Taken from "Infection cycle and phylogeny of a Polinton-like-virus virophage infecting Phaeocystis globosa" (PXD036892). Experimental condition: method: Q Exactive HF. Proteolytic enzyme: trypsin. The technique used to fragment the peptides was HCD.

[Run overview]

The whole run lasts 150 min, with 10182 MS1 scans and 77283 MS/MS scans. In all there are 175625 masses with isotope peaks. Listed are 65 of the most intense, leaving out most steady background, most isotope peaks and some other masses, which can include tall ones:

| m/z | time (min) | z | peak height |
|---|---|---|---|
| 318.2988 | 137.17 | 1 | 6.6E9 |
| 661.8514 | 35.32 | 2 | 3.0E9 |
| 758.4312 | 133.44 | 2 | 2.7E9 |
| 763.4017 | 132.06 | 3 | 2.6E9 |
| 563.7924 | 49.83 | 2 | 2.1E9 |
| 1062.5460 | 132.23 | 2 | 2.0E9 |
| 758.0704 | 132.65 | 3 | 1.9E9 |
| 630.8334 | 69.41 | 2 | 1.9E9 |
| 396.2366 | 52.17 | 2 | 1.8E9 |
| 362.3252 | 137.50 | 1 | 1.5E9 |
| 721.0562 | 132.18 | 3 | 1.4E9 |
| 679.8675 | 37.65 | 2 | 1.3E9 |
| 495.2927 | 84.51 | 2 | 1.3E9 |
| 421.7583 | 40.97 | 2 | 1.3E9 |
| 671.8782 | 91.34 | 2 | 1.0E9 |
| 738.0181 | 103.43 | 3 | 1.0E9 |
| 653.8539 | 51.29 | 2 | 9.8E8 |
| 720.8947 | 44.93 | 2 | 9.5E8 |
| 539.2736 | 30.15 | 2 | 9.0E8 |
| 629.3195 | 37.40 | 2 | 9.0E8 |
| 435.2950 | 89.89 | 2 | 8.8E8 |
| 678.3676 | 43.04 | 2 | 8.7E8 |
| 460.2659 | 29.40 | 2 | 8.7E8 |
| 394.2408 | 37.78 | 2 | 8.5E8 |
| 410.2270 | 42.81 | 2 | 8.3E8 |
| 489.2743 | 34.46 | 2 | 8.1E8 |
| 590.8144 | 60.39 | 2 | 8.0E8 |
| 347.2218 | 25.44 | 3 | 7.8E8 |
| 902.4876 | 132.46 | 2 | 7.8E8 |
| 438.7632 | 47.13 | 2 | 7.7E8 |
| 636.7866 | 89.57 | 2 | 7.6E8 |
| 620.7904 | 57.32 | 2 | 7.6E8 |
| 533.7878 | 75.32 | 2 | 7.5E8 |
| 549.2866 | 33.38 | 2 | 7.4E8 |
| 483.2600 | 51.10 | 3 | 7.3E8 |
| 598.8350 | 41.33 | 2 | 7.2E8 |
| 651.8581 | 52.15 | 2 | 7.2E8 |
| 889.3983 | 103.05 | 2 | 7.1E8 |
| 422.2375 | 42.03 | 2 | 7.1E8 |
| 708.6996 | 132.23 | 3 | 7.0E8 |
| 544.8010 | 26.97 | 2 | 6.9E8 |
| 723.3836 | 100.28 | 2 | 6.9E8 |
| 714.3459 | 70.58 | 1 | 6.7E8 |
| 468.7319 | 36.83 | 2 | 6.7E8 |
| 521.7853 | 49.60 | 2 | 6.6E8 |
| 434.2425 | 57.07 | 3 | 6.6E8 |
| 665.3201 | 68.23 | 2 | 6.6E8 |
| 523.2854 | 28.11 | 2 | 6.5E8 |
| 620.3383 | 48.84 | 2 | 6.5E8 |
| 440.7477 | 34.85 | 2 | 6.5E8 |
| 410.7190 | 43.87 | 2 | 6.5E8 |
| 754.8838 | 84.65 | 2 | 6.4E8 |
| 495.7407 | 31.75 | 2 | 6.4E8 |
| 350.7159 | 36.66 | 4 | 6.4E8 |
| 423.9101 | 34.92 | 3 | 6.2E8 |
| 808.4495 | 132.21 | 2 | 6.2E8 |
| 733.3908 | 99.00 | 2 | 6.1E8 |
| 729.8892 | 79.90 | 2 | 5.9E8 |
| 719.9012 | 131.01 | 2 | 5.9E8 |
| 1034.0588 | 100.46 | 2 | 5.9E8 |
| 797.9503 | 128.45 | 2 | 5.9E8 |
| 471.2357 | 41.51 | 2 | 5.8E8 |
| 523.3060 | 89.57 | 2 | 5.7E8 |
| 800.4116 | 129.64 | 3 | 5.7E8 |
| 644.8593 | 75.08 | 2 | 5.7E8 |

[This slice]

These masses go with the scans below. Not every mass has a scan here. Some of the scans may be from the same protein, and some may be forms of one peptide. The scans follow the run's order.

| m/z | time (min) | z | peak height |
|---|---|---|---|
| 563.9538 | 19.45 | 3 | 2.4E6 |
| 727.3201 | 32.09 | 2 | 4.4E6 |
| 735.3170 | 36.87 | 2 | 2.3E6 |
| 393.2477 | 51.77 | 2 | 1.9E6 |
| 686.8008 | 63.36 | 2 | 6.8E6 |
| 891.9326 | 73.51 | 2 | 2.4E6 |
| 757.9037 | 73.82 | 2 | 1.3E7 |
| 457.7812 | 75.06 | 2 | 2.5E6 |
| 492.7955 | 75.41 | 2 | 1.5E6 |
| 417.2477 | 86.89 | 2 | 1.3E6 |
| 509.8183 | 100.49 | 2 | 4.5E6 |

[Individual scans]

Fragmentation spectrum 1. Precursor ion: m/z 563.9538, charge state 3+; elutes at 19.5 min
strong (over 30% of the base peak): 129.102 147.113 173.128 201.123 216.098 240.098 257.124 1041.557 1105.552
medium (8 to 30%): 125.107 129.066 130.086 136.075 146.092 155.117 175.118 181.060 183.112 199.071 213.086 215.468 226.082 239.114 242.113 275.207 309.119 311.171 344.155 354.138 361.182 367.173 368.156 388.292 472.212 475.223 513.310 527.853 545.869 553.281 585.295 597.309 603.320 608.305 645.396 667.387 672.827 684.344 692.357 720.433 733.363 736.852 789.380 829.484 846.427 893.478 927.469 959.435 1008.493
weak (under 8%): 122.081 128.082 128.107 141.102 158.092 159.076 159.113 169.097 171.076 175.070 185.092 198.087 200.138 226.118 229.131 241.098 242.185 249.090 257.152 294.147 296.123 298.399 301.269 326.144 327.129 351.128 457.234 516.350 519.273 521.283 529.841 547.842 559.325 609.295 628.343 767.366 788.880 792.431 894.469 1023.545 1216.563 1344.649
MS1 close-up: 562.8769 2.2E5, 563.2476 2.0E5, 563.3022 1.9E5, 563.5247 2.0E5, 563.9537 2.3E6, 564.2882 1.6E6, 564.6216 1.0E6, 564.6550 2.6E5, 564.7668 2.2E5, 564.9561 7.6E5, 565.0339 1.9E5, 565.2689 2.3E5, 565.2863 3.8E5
Peak annotations: y1 at 147.113 | y2 at 275.207 | y3 at 388.292 | y4 at 516.350 | y8 at 1008.493 | y9 at 1105.552 | y9²⁺ at 553.281 | y13²⁺ at 788.880 | b2 at 201.123 | b4 at 457.234 | b5 at 585.295 | y1-H2O at 129.102 | y1-NH3 at 130.086 | y9-CH4SO at 1041.557 | y9-CH4SO²⁺ at 521.283 | y10-H2O²⁺ at 608.305 | y11-NH3 at 1344.649 | y11-NH3²⁺ at 672.827 | y12-NH3²⁺ at 736.852 | b2-H2O at 183.112 | b3-H2O at 311.171 | a2 at 173.128 | int SQQ-H2O at 326.144 | int SQQ at 344.155 | int SQQQ at 472.212 | y13²⁺ isotope at 789.380
Proposed peptide: LSQQQPETM(+15.99)DQLKK (confident)
Source protein: Clathrin/coatomer adaptor adaptin-like N-terminal domain-containing protein (PANT1444_LOCUS635, A0A7S0H914, Phaeocystis antarctica)

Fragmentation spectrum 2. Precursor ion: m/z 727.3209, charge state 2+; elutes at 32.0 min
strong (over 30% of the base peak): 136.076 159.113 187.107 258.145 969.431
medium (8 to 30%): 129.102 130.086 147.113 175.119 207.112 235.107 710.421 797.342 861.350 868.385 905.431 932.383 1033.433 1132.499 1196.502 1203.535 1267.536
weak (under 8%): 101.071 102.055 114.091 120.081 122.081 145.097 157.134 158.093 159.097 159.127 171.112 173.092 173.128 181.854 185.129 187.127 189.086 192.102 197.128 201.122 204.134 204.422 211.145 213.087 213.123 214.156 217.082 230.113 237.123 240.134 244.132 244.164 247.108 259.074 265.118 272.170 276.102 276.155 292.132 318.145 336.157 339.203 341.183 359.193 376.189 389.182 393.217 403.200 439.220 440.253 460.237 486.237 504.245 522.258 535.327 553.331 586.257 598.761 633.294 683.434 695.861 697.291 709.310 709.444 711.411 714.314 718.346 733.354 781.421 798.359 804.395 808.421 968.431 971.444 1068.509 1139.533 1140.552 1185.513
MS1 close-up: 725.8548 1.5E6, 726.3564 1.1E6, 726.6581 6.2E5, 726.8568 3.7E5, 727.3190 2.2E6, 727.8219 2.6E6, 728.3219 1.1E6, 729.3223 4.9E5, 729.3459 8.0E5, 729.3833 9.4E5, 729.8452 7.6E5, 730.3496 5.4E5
Peak annotations: y1 at 147.113 | y2 at 276.155 | y3 at 439.220 | y4 at 586.257 | y5 at 714.314 | y6 at 861.350 | y7 at 932.383 | y8 at 1033.433 | y9 at 1196.502 | y9²⁺ at 598.761 | y10 at 1267.536 | b2 at 187.107 | b3 at 258.145 | b5 at 522.258 | b8 at 868.385 | y1-H2O at 129.102 | y1-NH3 at 130.086 | y5-NH3 at 697.291 | y8-CH4SO at 969.431 | y9-CH4SO at 1132.499 | y10-CH4SO at 1203.535 | b3-H2O at 240.134 | b4-H2O at 403.200 | b5-H2O at 504.245 | b8-CH4SO at 804.395 | a2 at 159.113 | int TA-CO at 145.097 | int VA at 171.112 | int TA at 173.092 | int AY-CO at 207.112 | int AY at 235.107 | int YT-CO at 237.123 | int YT-H2O at 247.108 | int YT at 265.118 | int M(+15.99)Q at 276.102 | int AYT-H2O at 318.145 | int AYT at 336.157 | immonium Q at 101.071 | immonium E at 102.055 | immonium Y at 136.076
Proposed peptide: SVAYTAM(+15.99)QM(+15.99)YEK (confident)
Source protein: Uncharacterized protein (PANT1444_LOCUS12549, A0A7S0ESB6, Phaeocystis antarctica)

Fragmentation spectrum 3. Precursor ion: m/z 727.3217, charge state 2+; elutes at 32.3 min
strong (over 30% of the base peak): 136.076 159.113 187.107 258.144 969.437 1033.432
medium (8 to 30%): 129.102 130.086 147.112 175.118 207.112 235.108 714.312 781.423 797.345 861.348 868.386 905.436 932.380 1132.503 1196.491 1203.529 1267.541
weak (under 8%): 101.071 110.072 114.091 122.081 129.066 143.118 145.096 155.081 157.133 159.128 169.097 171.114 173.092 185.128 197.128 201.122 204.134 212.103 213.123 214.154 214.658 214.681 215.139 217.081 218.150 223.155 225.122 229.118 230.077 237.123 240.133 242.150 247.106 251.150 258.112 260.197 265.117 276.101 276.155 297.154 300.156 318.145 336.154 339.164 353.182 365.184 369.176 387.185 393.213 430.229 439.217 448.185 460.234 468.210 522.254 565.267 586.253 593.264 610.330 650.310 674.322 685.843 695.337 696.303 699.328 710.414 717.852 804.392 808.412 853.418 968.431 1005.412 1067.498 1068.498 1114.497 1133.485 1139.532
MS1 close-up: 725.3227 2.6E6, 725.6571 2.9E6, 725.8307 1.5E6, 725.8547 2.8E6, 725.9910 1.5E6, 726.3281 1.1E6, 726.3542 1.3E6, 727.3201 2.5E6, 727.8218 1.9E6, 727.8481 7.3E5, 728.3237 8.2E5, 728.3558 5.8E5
Same precursor as scan 2 and at about the same time. The peaks in common include scan 2's y3, y4, y5, y6, y7, y8, y9 and y10.
Peak annotations: y1 at 147.112 | y2 at 276.155 | y3 at 439.217 | y4 at 586.253 | y5 at 714.312 | y6 at 861.348 | y7 at 932.380 | y8 at 1033.432 | y9 at 1196.491 | y10 at 1267.541 | b2 at 187.107 | b3 at 258.144 | b5 at 522.254 | b8 at 868.386 | y1-H2O at 129.102 | y1-NH3 at 130.086 | y5-CH4SO at 650.310 | y5-H2O at 696.303 | y6-CH4SO at 797.345 | y8-CH4SO at 969.437 | y9-CH4SO at 1132.503 | y10-CH4SO at 1203.529 | b2-H2O at 169.097 | b3-H2O at 240.133 | b8-CH4SO at 804.392 | a2 at 159.113 | int VA-CO at 143.118 | int TA-CO at 145.096 | int TA-H2O at 155.081 | int VA at 171.114 | int TA at 173.092 | int AY-CO at 207.112 | int AY at 235.108 | int YT-CO at 237.123 | int YT-H2O at 247.106 | int YT at 265.117 | int M(+15.99)Q at 276.101 | int AYT-H2O at 318.145 | int AYT at 336.154 | int TAM(+15.99)Q at 448.185 | immonium Q at 101.071 | immonium Y at 136.076
Proposed peptide: SVAYTAM(+15.99)QM(+15.99)YEK (confident)
Source protein: Uncharacterized protein (PANT1444_LOCUS12549, A0A7S0ESB6, Phaeocystis antarctica)

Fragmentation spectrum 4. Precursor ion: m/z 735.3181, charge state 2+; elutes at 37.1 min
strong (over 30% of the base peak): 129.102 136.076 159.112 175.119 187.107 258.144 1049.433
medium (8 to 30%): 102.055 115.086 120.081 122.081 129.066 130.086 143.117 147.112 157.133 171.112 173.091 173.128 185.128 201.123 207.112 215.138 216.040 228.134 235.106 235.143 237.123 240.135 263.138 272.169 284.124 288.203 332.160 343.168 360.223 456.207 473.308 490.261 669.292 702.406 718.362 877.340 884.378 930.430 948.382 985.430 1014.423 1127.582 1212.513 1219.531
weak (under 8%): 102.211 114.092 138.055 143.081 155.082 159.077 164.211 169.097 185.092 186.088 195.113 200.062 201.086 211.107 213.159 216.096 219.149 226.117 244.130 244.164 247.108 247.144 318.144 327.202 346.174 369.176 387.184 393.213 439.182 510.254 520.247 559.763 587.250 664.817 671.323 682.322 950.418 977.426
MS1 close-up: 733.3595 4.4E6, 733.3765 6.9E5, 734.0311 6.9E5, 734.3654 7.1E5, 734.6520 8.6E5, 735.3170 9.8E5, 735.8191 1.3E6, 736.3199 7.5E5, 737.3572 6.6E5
Relative to scan 3, this peptide measures about 15.99 Da heavier. Recurring here: that scan's b2, b3 and y1. Moved by the same mass: that scan's b8 to 884.378, y6 to 877.340, y7 to 948.382, y8 to 1049.433.
Peak annotations: y1 at 147.112 | y6 at 877.340 | y6²⁺ at 439.182 | y7 at 948.382 | y8 at 1049.433 | y9 at 1212.513 | b2 at 187.107 | b3 at 258.144 | b8 at 884.378 | y1-H2O at 129.102 | y1-NH3 at 130.086 | y8-CH4SO at 985.430 | y10-CH4SO at 1219.531 | b2-H2O at 169.097 | b3-H2O at 240.135 | a2 at 159.112 | immonium E at 102.055 | immonium Y at 136.076
Proposed peptide: SVAYTAM(+31.99)QM(+15.99)YEK (probable)
Source protein: Uncharacterized protein (PANT1444_LOCUS12549, A0A7S0ESB6, Phaeocystis antarctica)

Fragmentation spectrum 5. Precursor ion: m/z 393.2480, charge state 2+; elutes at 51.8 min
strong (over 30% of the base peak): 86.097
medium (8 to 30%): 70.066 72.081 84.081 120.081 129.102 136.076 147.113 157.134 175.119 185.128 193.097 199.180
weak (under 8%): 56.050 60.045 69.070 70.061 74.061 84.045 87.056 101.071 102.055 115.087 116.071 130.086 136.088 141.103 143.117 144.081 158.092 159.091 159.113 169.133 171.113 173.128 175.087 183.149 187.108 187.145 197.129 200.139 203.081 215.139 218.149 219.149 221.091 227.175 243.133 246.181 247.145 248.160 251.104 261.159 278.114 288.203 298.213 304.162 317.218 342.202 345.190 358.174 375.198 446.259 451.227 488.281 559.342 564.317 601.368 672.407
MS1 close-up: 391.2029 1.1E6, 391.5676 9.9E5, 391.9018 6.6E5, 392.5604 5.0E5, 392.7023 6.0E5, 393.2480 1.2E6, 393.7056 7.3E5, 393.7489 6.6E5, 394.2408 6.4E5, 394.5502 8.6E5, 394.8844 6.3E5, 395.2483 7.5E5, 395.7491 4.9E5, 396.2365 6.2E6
Peak annotations: y1 at 175.119 | y2 at 304.162 | y3 at 375.198 | y4 at 488.281 | y5 at 601.368 | y6 at 672.407 | b2 at 185.128 | b3 at 298.213 | y1-NH3 at 158.092 | y3-NH3 at 358.174 | a2 at 157.134 | int IL-CO at 199.180 | int IL at 227.175 | immonium E-H2O at 84.045 | immonium L/I at 86.097 | immonium E at 102.055
Proposed peptide: IAILAER (confident)
Source protein: Clathrin/coatomer adaptor adaptin-like N-terminal domain-containing protein (PANT1444_LOCUS635, A0A7S0H914, Phaeocystis antarctica)

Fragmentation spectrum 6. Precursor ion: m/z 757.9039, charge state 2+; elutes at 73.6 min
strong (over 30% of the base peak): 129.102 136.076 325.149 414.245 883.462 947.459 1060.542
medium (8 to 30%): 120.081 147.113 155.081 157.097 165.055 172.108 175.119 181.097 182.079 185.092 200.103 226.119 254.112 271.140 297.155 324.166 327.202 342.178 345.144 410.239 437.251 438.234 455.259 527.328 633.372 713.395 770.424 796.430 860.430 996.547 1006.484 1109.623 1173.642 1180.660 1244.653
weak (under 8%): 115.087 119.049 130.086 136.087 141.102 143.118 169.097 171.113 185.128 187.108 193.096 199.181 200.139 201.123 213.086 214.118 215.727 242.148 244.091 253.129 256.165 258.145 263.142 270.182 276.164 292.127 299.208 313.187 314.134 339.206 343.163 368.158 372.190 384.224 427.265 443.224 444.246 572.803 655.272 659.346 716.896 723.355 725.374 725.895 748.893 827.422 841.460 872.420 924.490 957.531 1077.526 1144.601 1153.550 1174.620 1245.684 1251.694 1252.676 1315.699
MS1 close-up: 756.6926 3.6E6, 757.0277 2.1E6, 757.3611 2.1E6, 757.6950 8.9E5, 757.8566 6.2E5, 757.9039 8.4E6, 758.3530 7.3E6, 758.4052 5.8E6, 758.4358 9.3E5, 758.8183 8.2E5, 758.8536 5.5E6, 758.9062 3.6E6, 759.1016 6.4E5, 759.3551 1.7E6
Peak annotations: -
Proposed peptide: unknown

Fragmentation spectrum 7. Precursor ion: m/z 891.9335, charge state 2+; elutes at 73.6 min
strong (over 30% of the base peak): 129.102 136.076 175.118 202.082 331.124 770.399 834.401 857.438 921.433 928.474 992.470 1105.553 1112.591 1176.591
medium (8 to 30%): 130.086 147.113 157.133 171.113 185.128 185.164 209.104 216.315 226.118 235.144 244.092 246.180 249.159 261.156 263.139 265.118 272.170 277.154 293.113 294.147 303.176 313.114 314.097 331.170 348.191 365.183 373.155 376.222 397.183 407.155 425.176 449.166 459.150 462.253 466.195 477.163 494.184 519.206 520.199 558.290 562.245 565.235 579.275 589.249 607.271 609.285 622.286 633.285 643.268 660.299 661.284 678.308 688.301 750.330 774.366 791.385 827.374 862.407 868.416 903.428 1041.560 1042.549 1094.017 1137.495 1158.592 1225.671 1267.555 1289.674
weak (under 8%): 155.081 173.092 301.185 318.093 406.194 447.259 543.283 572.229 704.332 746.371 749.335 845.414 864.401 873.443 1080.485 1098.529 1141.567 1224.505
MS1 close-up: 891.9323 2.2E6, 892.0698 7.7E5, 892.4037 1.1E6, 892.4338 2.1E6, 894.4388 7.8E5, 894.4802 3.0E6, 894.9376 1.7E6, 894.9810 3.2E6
Peak annotations: y1 at 147.113 | y2 at 246.180 | y5 at 609.285 | y7 at 834.401 | y8 at 921.433 | y9 at 992.470 | y10 at 1105.553 | y11 at 1176.591 | y12 at 1289.674 | b2 at 202.082 | b3 at 331.124 | b4 at 494.184 | b5 at 607.271 | b6 at 678.308 | b7 at 791.385 | y1-H2O at 129.102 | y1-NH3 at 130.086 | y8-H2O at 903.428 | b3-H2O at 313.114 | b3-NH3 at 314.097 | b4-NH3 at 477.163 | b6-H2O at 660.299 | b6-NH3 at 661.284 | b7-NH3 at 774.366 | a4 at 466.195 | a5 at 579.275 | int LA-CO at 157.133 | int LA at 185.128 | int PQ at 226.118 | int NE at 244.092 | int YL-CO at 249.159 | int EY-CO at 265.118 | int YL at 277.154 | int EY at 293.113 | int YLA at 348.191 | int EYL at 406.194 | int NEY at 407.155 | immonium Y at 136.076
Proposed peptide: SNEYLALASPQM(+31.99)AEVK (probable)
Source protein: Clathrin/coatomer adaptor adaptin-like N-terminal domain-containing protein (PANT1444_LOCUS635, A0A7S0H914, Phaeocystis antarctica)

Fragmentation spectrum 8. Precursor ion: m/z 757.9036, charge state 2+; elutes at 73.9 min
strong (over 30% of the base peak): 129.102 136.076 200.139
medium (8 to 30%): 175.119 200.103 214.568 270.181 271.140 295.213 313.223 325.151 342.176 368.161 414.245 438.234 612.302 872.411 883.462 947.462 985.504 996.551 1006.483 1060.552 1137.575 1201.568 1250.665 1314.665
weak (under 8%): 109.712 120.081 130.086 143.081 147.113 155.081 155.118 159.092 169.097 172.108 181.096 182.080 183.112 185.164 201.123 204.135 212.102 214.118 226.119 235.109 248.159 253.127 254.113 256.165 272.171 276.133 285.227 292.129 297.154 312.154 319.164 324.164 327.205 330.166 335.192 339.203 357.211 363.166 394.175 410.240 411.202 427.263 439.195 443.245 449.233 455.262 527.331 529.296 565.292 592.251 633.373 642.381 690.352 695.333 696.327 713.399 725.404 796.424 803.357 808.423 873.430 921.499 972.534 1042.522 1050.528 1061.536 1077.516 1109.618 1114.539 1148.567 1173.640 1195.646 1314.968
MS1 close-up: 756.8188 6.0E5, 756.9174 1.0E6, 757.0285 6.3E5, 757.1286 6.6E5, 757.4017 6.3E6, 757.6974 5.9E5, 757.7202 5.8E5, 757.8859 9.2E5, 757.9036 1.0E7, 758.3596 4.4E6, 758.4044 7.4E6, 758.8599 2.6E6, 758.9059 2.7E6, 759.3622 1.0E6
Peak annotations: -
Proposed peptide: no reliable match

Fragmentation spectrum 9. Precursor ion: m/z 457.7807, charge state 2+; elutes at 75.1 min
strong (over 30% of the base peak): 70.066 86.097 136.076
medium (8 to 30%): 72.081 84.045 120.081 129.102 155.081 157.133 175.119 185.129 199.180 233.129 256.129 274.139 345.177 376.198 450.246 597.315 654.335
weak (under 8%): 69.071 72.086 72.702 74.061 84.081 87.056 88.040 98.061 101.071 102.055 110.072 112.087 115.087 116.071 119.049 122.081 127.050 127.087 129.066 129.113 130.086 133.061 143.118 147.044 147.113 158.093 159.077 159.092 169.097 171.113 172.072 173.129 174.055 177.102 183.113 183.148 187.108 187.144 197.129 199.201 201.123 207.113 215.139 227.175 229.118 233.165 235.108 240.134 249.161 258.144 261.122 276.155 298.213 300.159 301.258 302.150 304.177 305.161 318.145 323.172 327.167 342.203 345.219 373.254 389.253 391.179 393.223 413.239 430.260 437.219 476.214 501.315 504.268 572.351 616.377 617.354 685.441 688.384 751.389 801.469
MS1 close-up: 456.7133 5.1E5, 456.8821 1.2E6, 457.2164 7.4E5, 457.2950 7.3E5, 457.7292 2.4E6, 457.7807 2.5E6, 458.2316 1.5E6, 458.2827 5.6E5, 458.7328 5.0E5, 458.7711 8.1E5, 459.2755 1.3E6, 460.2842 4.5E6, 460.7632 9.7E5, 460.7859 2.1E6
Peak annotations: y1 at 147.113 | y2 at 276.155 | y3 at 391.179 | y4 at 504.268 | y5 at 617.354 | y6 at 688.384 | y7 at 801.469 | b2 at 227.175 | b3 at 298.213 | y1-H2O at 129.102 | y1-NH3 at 130.086 | y2-H2O at 258.144 | a2 at 199.180 | int LLD at 342.203 | int ALLD at 413.239 | immonium E-H2O at 84.045 | immonium K-NH3 at 84.081 | immonium L/I at 86.097 | immonium D at 88.040 | immonium E at 102.055
Proposed peptide: ILALLDEK (confident)
Source protein: Clathrin/coatomer adaptor adaptin-like N-terminal domain-containing protein (PANT1444_LOCUS635, A0A7S0H914, Phaeocystis antarctica)

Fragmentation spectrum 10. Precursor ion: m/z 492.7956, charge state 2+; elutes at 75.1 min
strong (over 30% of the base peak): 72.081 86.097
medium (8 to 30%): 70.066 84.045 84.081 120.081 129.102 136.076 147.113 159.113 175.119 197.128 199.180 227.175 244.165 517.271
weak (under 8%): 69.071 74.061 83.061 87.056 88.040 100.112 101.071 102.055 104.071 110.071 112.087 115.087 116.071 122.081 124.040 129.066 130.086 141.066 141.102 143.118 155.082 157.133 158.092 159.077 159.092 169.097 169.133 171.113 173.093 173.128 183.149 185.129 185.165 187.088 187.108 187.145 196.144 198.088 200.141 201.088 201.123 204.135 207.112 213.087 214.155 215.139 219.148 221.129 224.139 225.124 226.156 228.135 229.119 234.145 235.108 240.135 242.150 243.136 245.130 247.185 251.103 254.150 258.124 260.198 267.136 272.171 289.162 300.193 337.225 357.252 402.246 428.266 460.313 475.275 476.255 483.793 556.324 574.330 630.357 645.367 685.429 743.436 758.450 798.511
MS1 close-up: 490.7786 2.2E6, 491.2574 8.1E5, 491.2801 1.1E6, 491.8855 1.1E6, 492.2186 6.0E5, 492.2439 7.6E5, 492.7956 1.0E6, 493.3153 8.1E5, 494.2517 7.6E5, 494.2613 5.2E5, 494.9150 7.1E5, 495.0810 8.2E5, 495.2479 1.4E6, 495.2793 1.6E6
Peak annotations: y1 at 175.119 | y2 at 289.162 | y3 at 402.246 | y4 at 517.271 | y5 at 630.357 | y6 at 743.436 | b2 at 242.150 | y1-NH3 at 158.092 | b2-H2O at 224.139 | b2-NH3 at 225.124 | b3-H2O at 337.225 | a1 at 101.071 | a2 at 214.155 | precursor-H2O²⁺ at 483.793 | immonium Q-NH3 at 84.045 | immonium L/I at 86.097 | immonium N at 87.056 | immonium D at 88.040 | immonium R-NH3 at 112.087
Proposed peptide: QLLLDINR (confident)
Source protein: 3-deoxy-7-phosphoheptulonate synthase (PANT1444_LOCUS5428, A0A7S0E8X8, Phaeocystis antarctica)

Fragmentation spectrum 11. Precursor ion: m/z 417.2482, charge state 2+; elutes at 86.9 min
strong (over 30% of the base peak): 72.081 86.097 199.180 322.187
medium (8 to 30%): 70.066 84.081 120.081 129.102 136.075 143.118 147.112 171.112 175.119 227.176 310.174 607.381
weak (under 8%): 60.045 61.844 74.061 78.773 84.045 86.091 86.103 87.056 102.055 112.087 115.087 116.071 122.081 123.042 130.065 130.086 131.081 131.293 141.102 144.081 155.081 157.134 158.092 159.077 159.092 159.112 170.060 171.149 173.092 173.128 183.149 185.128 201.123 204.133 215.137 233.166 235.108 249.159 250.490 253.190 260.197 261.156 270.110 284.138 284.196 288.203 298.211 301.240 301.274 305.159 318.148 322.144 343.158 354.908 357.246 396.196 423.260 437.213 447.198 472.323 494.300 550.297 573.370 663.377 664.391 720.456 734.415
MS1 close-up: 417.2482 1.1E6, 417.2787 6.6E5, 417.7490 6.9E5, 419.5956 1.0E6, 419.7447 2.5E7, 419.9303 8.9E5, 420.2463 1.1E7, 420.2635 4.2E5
Peak annotations: y1 at 175.119 | y2 at 322.187 | y3 at 437.213 | y4 at 550.297 | y5 at 663.377 | y6 at 734.415 | b2 at 171.112 | b3 at 284.196 | y1-NH3 at 158.092 | y2-NH3 at 305.159 | b5-H2O at 494.300 | a2 at 143.118 | int AL-CO at 157.134 | int AL at 185.128 | int LL-CO at 199.180 | int LL at 227.176 | int ALL at 298.211 | immonium V at 72.081 | immonium L/I at 86.097 | immonium R-NH3 at 112.087 | immonium F at 120.081
Proposed peptide: VALLDFR (confident)
Source protein: MICOS complex subunit (PANT1444_LOCUS6986, A0A7S0EE89, Phaeocystis antarctica)

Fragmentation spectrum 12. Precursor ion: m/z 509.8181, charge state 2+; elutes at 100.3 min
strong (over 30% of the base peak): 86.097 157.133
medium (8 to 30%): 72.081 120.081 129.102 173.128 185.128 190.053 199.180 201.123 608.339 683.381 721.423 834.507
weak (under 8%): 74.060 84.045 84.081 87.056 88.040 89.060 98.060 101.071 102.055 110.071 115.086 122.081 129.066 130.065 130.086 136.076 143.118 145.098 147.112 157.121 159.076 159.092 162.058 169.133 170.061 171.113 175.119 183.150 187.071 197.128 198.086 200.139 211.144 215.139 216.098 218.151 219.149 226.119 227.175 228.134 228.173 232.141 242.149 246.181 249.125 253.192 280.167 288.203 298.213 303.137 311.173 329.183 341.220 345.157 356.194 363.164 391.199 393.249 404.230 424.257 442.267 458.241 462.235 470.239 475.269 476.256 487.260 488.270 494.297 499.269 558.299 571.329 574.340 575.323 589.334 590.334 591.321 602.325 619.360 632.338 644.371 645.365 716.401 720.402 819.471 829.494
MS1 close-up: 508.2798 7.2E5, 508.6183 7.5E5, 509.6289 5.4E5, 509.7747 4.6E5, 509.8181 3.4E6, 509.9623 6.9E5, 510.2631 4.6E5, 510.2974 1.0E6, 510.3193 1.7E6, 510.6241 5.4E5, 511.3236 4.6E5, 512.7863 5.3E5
Peak annotations: y1 at 147.112 | y2 at 246.181 | y3 at 393.249 | y4 at 494.297 | y5 at 608.339 | y6 at 721.423 | y7 at 834.507 | b2 at 185.128 | b3 at 298.213 | y1-H2O at 129.102 | y1-NH3 at 130.086 | y2-H2O at 228.173 | y5-H2O at 590.334 | a2 at 157.133 | int NT-H2O at 198.086 | int LL-CO at 199.180 | int LN-CO at 200.139 | int NT at 216.098 | int LL at 227.175 | int LN at 228.134 | int TF at 249.125 | int LNT-H2O at 311.173 | int LNT at 329.183 | int LLN at 341.220 | int NTF-H2O at 345.157 | int NTF at 363.164 | int LLNT at 442.267 | int NTFV at 462.235 | immonium V at 72.081 | immonium T at 74.060 | immonium K-NH3 at 84.081 | immonium L/I at 86.097 | immonium N at 87.056 | immonium F at 120.081
Proposed peptide: ALLLNTFVK (confident)
Source protein: Clathrin/coatomer adaptor adaptin-like N-terminal domain-containing protein (PANT1444_LOCUS635, A0A7S0H914, Phaeocystis antarctica)

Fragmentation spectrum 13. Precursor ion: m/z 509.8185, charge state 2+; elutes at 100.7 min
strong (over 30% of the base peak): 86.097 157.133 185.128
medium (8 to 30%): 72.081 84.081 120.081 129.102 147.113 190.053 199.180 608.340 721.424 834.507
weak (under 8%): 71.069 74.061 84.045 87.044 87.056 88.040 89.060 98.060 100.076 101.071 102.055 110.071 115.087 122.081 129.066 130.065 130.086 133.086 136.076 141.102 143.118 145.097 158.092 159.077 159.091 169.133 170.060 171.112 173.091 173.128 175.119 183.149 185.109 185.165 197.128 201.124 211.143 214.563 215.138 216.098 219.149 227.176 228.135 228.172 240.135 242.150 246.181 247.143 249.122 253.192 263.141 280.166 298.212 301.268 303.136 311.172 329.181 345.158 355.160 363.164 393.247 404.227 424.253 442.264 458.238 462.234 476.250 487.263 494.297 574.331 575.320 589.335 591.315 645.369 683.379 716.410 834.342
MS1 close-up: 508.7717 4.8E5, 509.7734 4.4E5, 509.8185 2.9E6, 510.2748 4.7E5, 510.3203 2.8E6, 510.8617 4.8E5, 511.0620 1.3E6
The same precursor as scan 12 and at about the same time. Recurring here: that scan's b3, y1, y2, y3, y4, y5, y6 and y7.
Peak annotations: y1 at 147.113 | y2 at 246.181 | y3 at 393.247 | y4 at 494.297 | y5 at 608.340 | y6 at 721.424 | y7 at 834.507 | b2 at 185.128 | b3 at 298.212 | y1-H2O at 129.102 | y1-NH3 at 130.086 | y2-H2O at 228.172 | y5-NH3 at 591.315 | a2 at 157.133 | int LL-CO at 199.180 | int NT at 216.098 | int FV-CO at 219.149 | int LL at 227.176 | int LN at 228.135 | int FV at 247.143 | int TF at 249.122 | int LNT-H2O at 311.172 | int LNT at 329.181 | int NTF-H2O at 345.158 | int NTF at 363.164 | int LLNT at 442.264 | int NTFV at 462.234 | int LNTF at 476.250 | immonium V at 72.081 | immonium T at 74.061 | immonium K-NH3 at 84.081 | immonium L/I at 86.097 | immonium N at 87.056 | immonium F at 120.081
Proposed peptide: ALLLNTFVK (confident)
Source protein: Clathrin/coatomer adaptor adaptin-like N-terminal domain-containing protein (PANT1444_LOCUS635, A0A7S0H914, Phaeocystis antarctica)

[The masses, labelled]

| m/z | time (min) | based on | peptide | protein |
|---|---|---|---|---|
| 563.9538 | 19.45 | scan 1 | LSQQQPETM(+15.99)DQLKK | Clathrin/coatomer adaptor adaptin-like N-terminal domain-containing protein (A0A7S0H914) |
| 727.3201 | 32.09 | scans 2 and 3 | SVAYTAM(+15.99)QM(+15.99)YEK | Uncharacterized protein (A0A7S0ESB6) |
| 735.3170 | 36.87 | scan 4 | SVAYTAM(+31.99)QM(+15.99)YEK | Uncharacterized protein (A0A7S0ESB6) |
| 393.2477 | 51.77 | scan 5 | IAILAER | Clathrin/coatomer adaptor adaptin-like N-terminal domain-containing protein (A0A7S0H914) |
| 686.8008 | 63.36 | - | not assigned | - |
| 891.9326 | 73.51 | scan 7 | SNEYLALASPQM(+31.99)AEVK | Clathrin/coatomer adaptor adaptin-like N-terminal domain-containing protein (A0A7S0H914) |
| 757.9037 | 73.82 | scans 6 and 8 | not assigned | - |
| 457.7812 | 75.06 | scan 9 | ILALLDEK | Clathrin/coatomer adaptor adaptin-like N-terminal domain-containing protein (A0A7S0H914) |
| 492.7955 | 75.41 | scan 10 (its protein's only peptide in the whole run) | QLLLDINR | 3-deoxy-7-phosphoheptulonate synthase (A0A7S0E8X8) (rests on one peptide) |
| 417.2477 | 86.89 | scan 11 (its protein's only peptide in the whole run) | VALLDFR | MICOS complex subunit (A0A7S0EE89) (rests on one peptide) |
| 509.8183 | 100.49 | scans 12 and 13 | ALLLNTFVK | Clathrin/coatomer adaptor adaptin-like N-terminal domain-containing protein (A0A7S0H914) |

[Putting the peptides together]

- Scans 1, 5, 7, 9, 12 and 13: 5 peptides of Clathrin/coatomer adaptor adaptin-like N-terminal domain-containing protein (PANT1444_LOCUS635, A0A7S0H914, Phaeocystis antarctica). These scans cover residues 185-192, 345-358, 417-423, 530-538 and 569-584 of its 629 residues.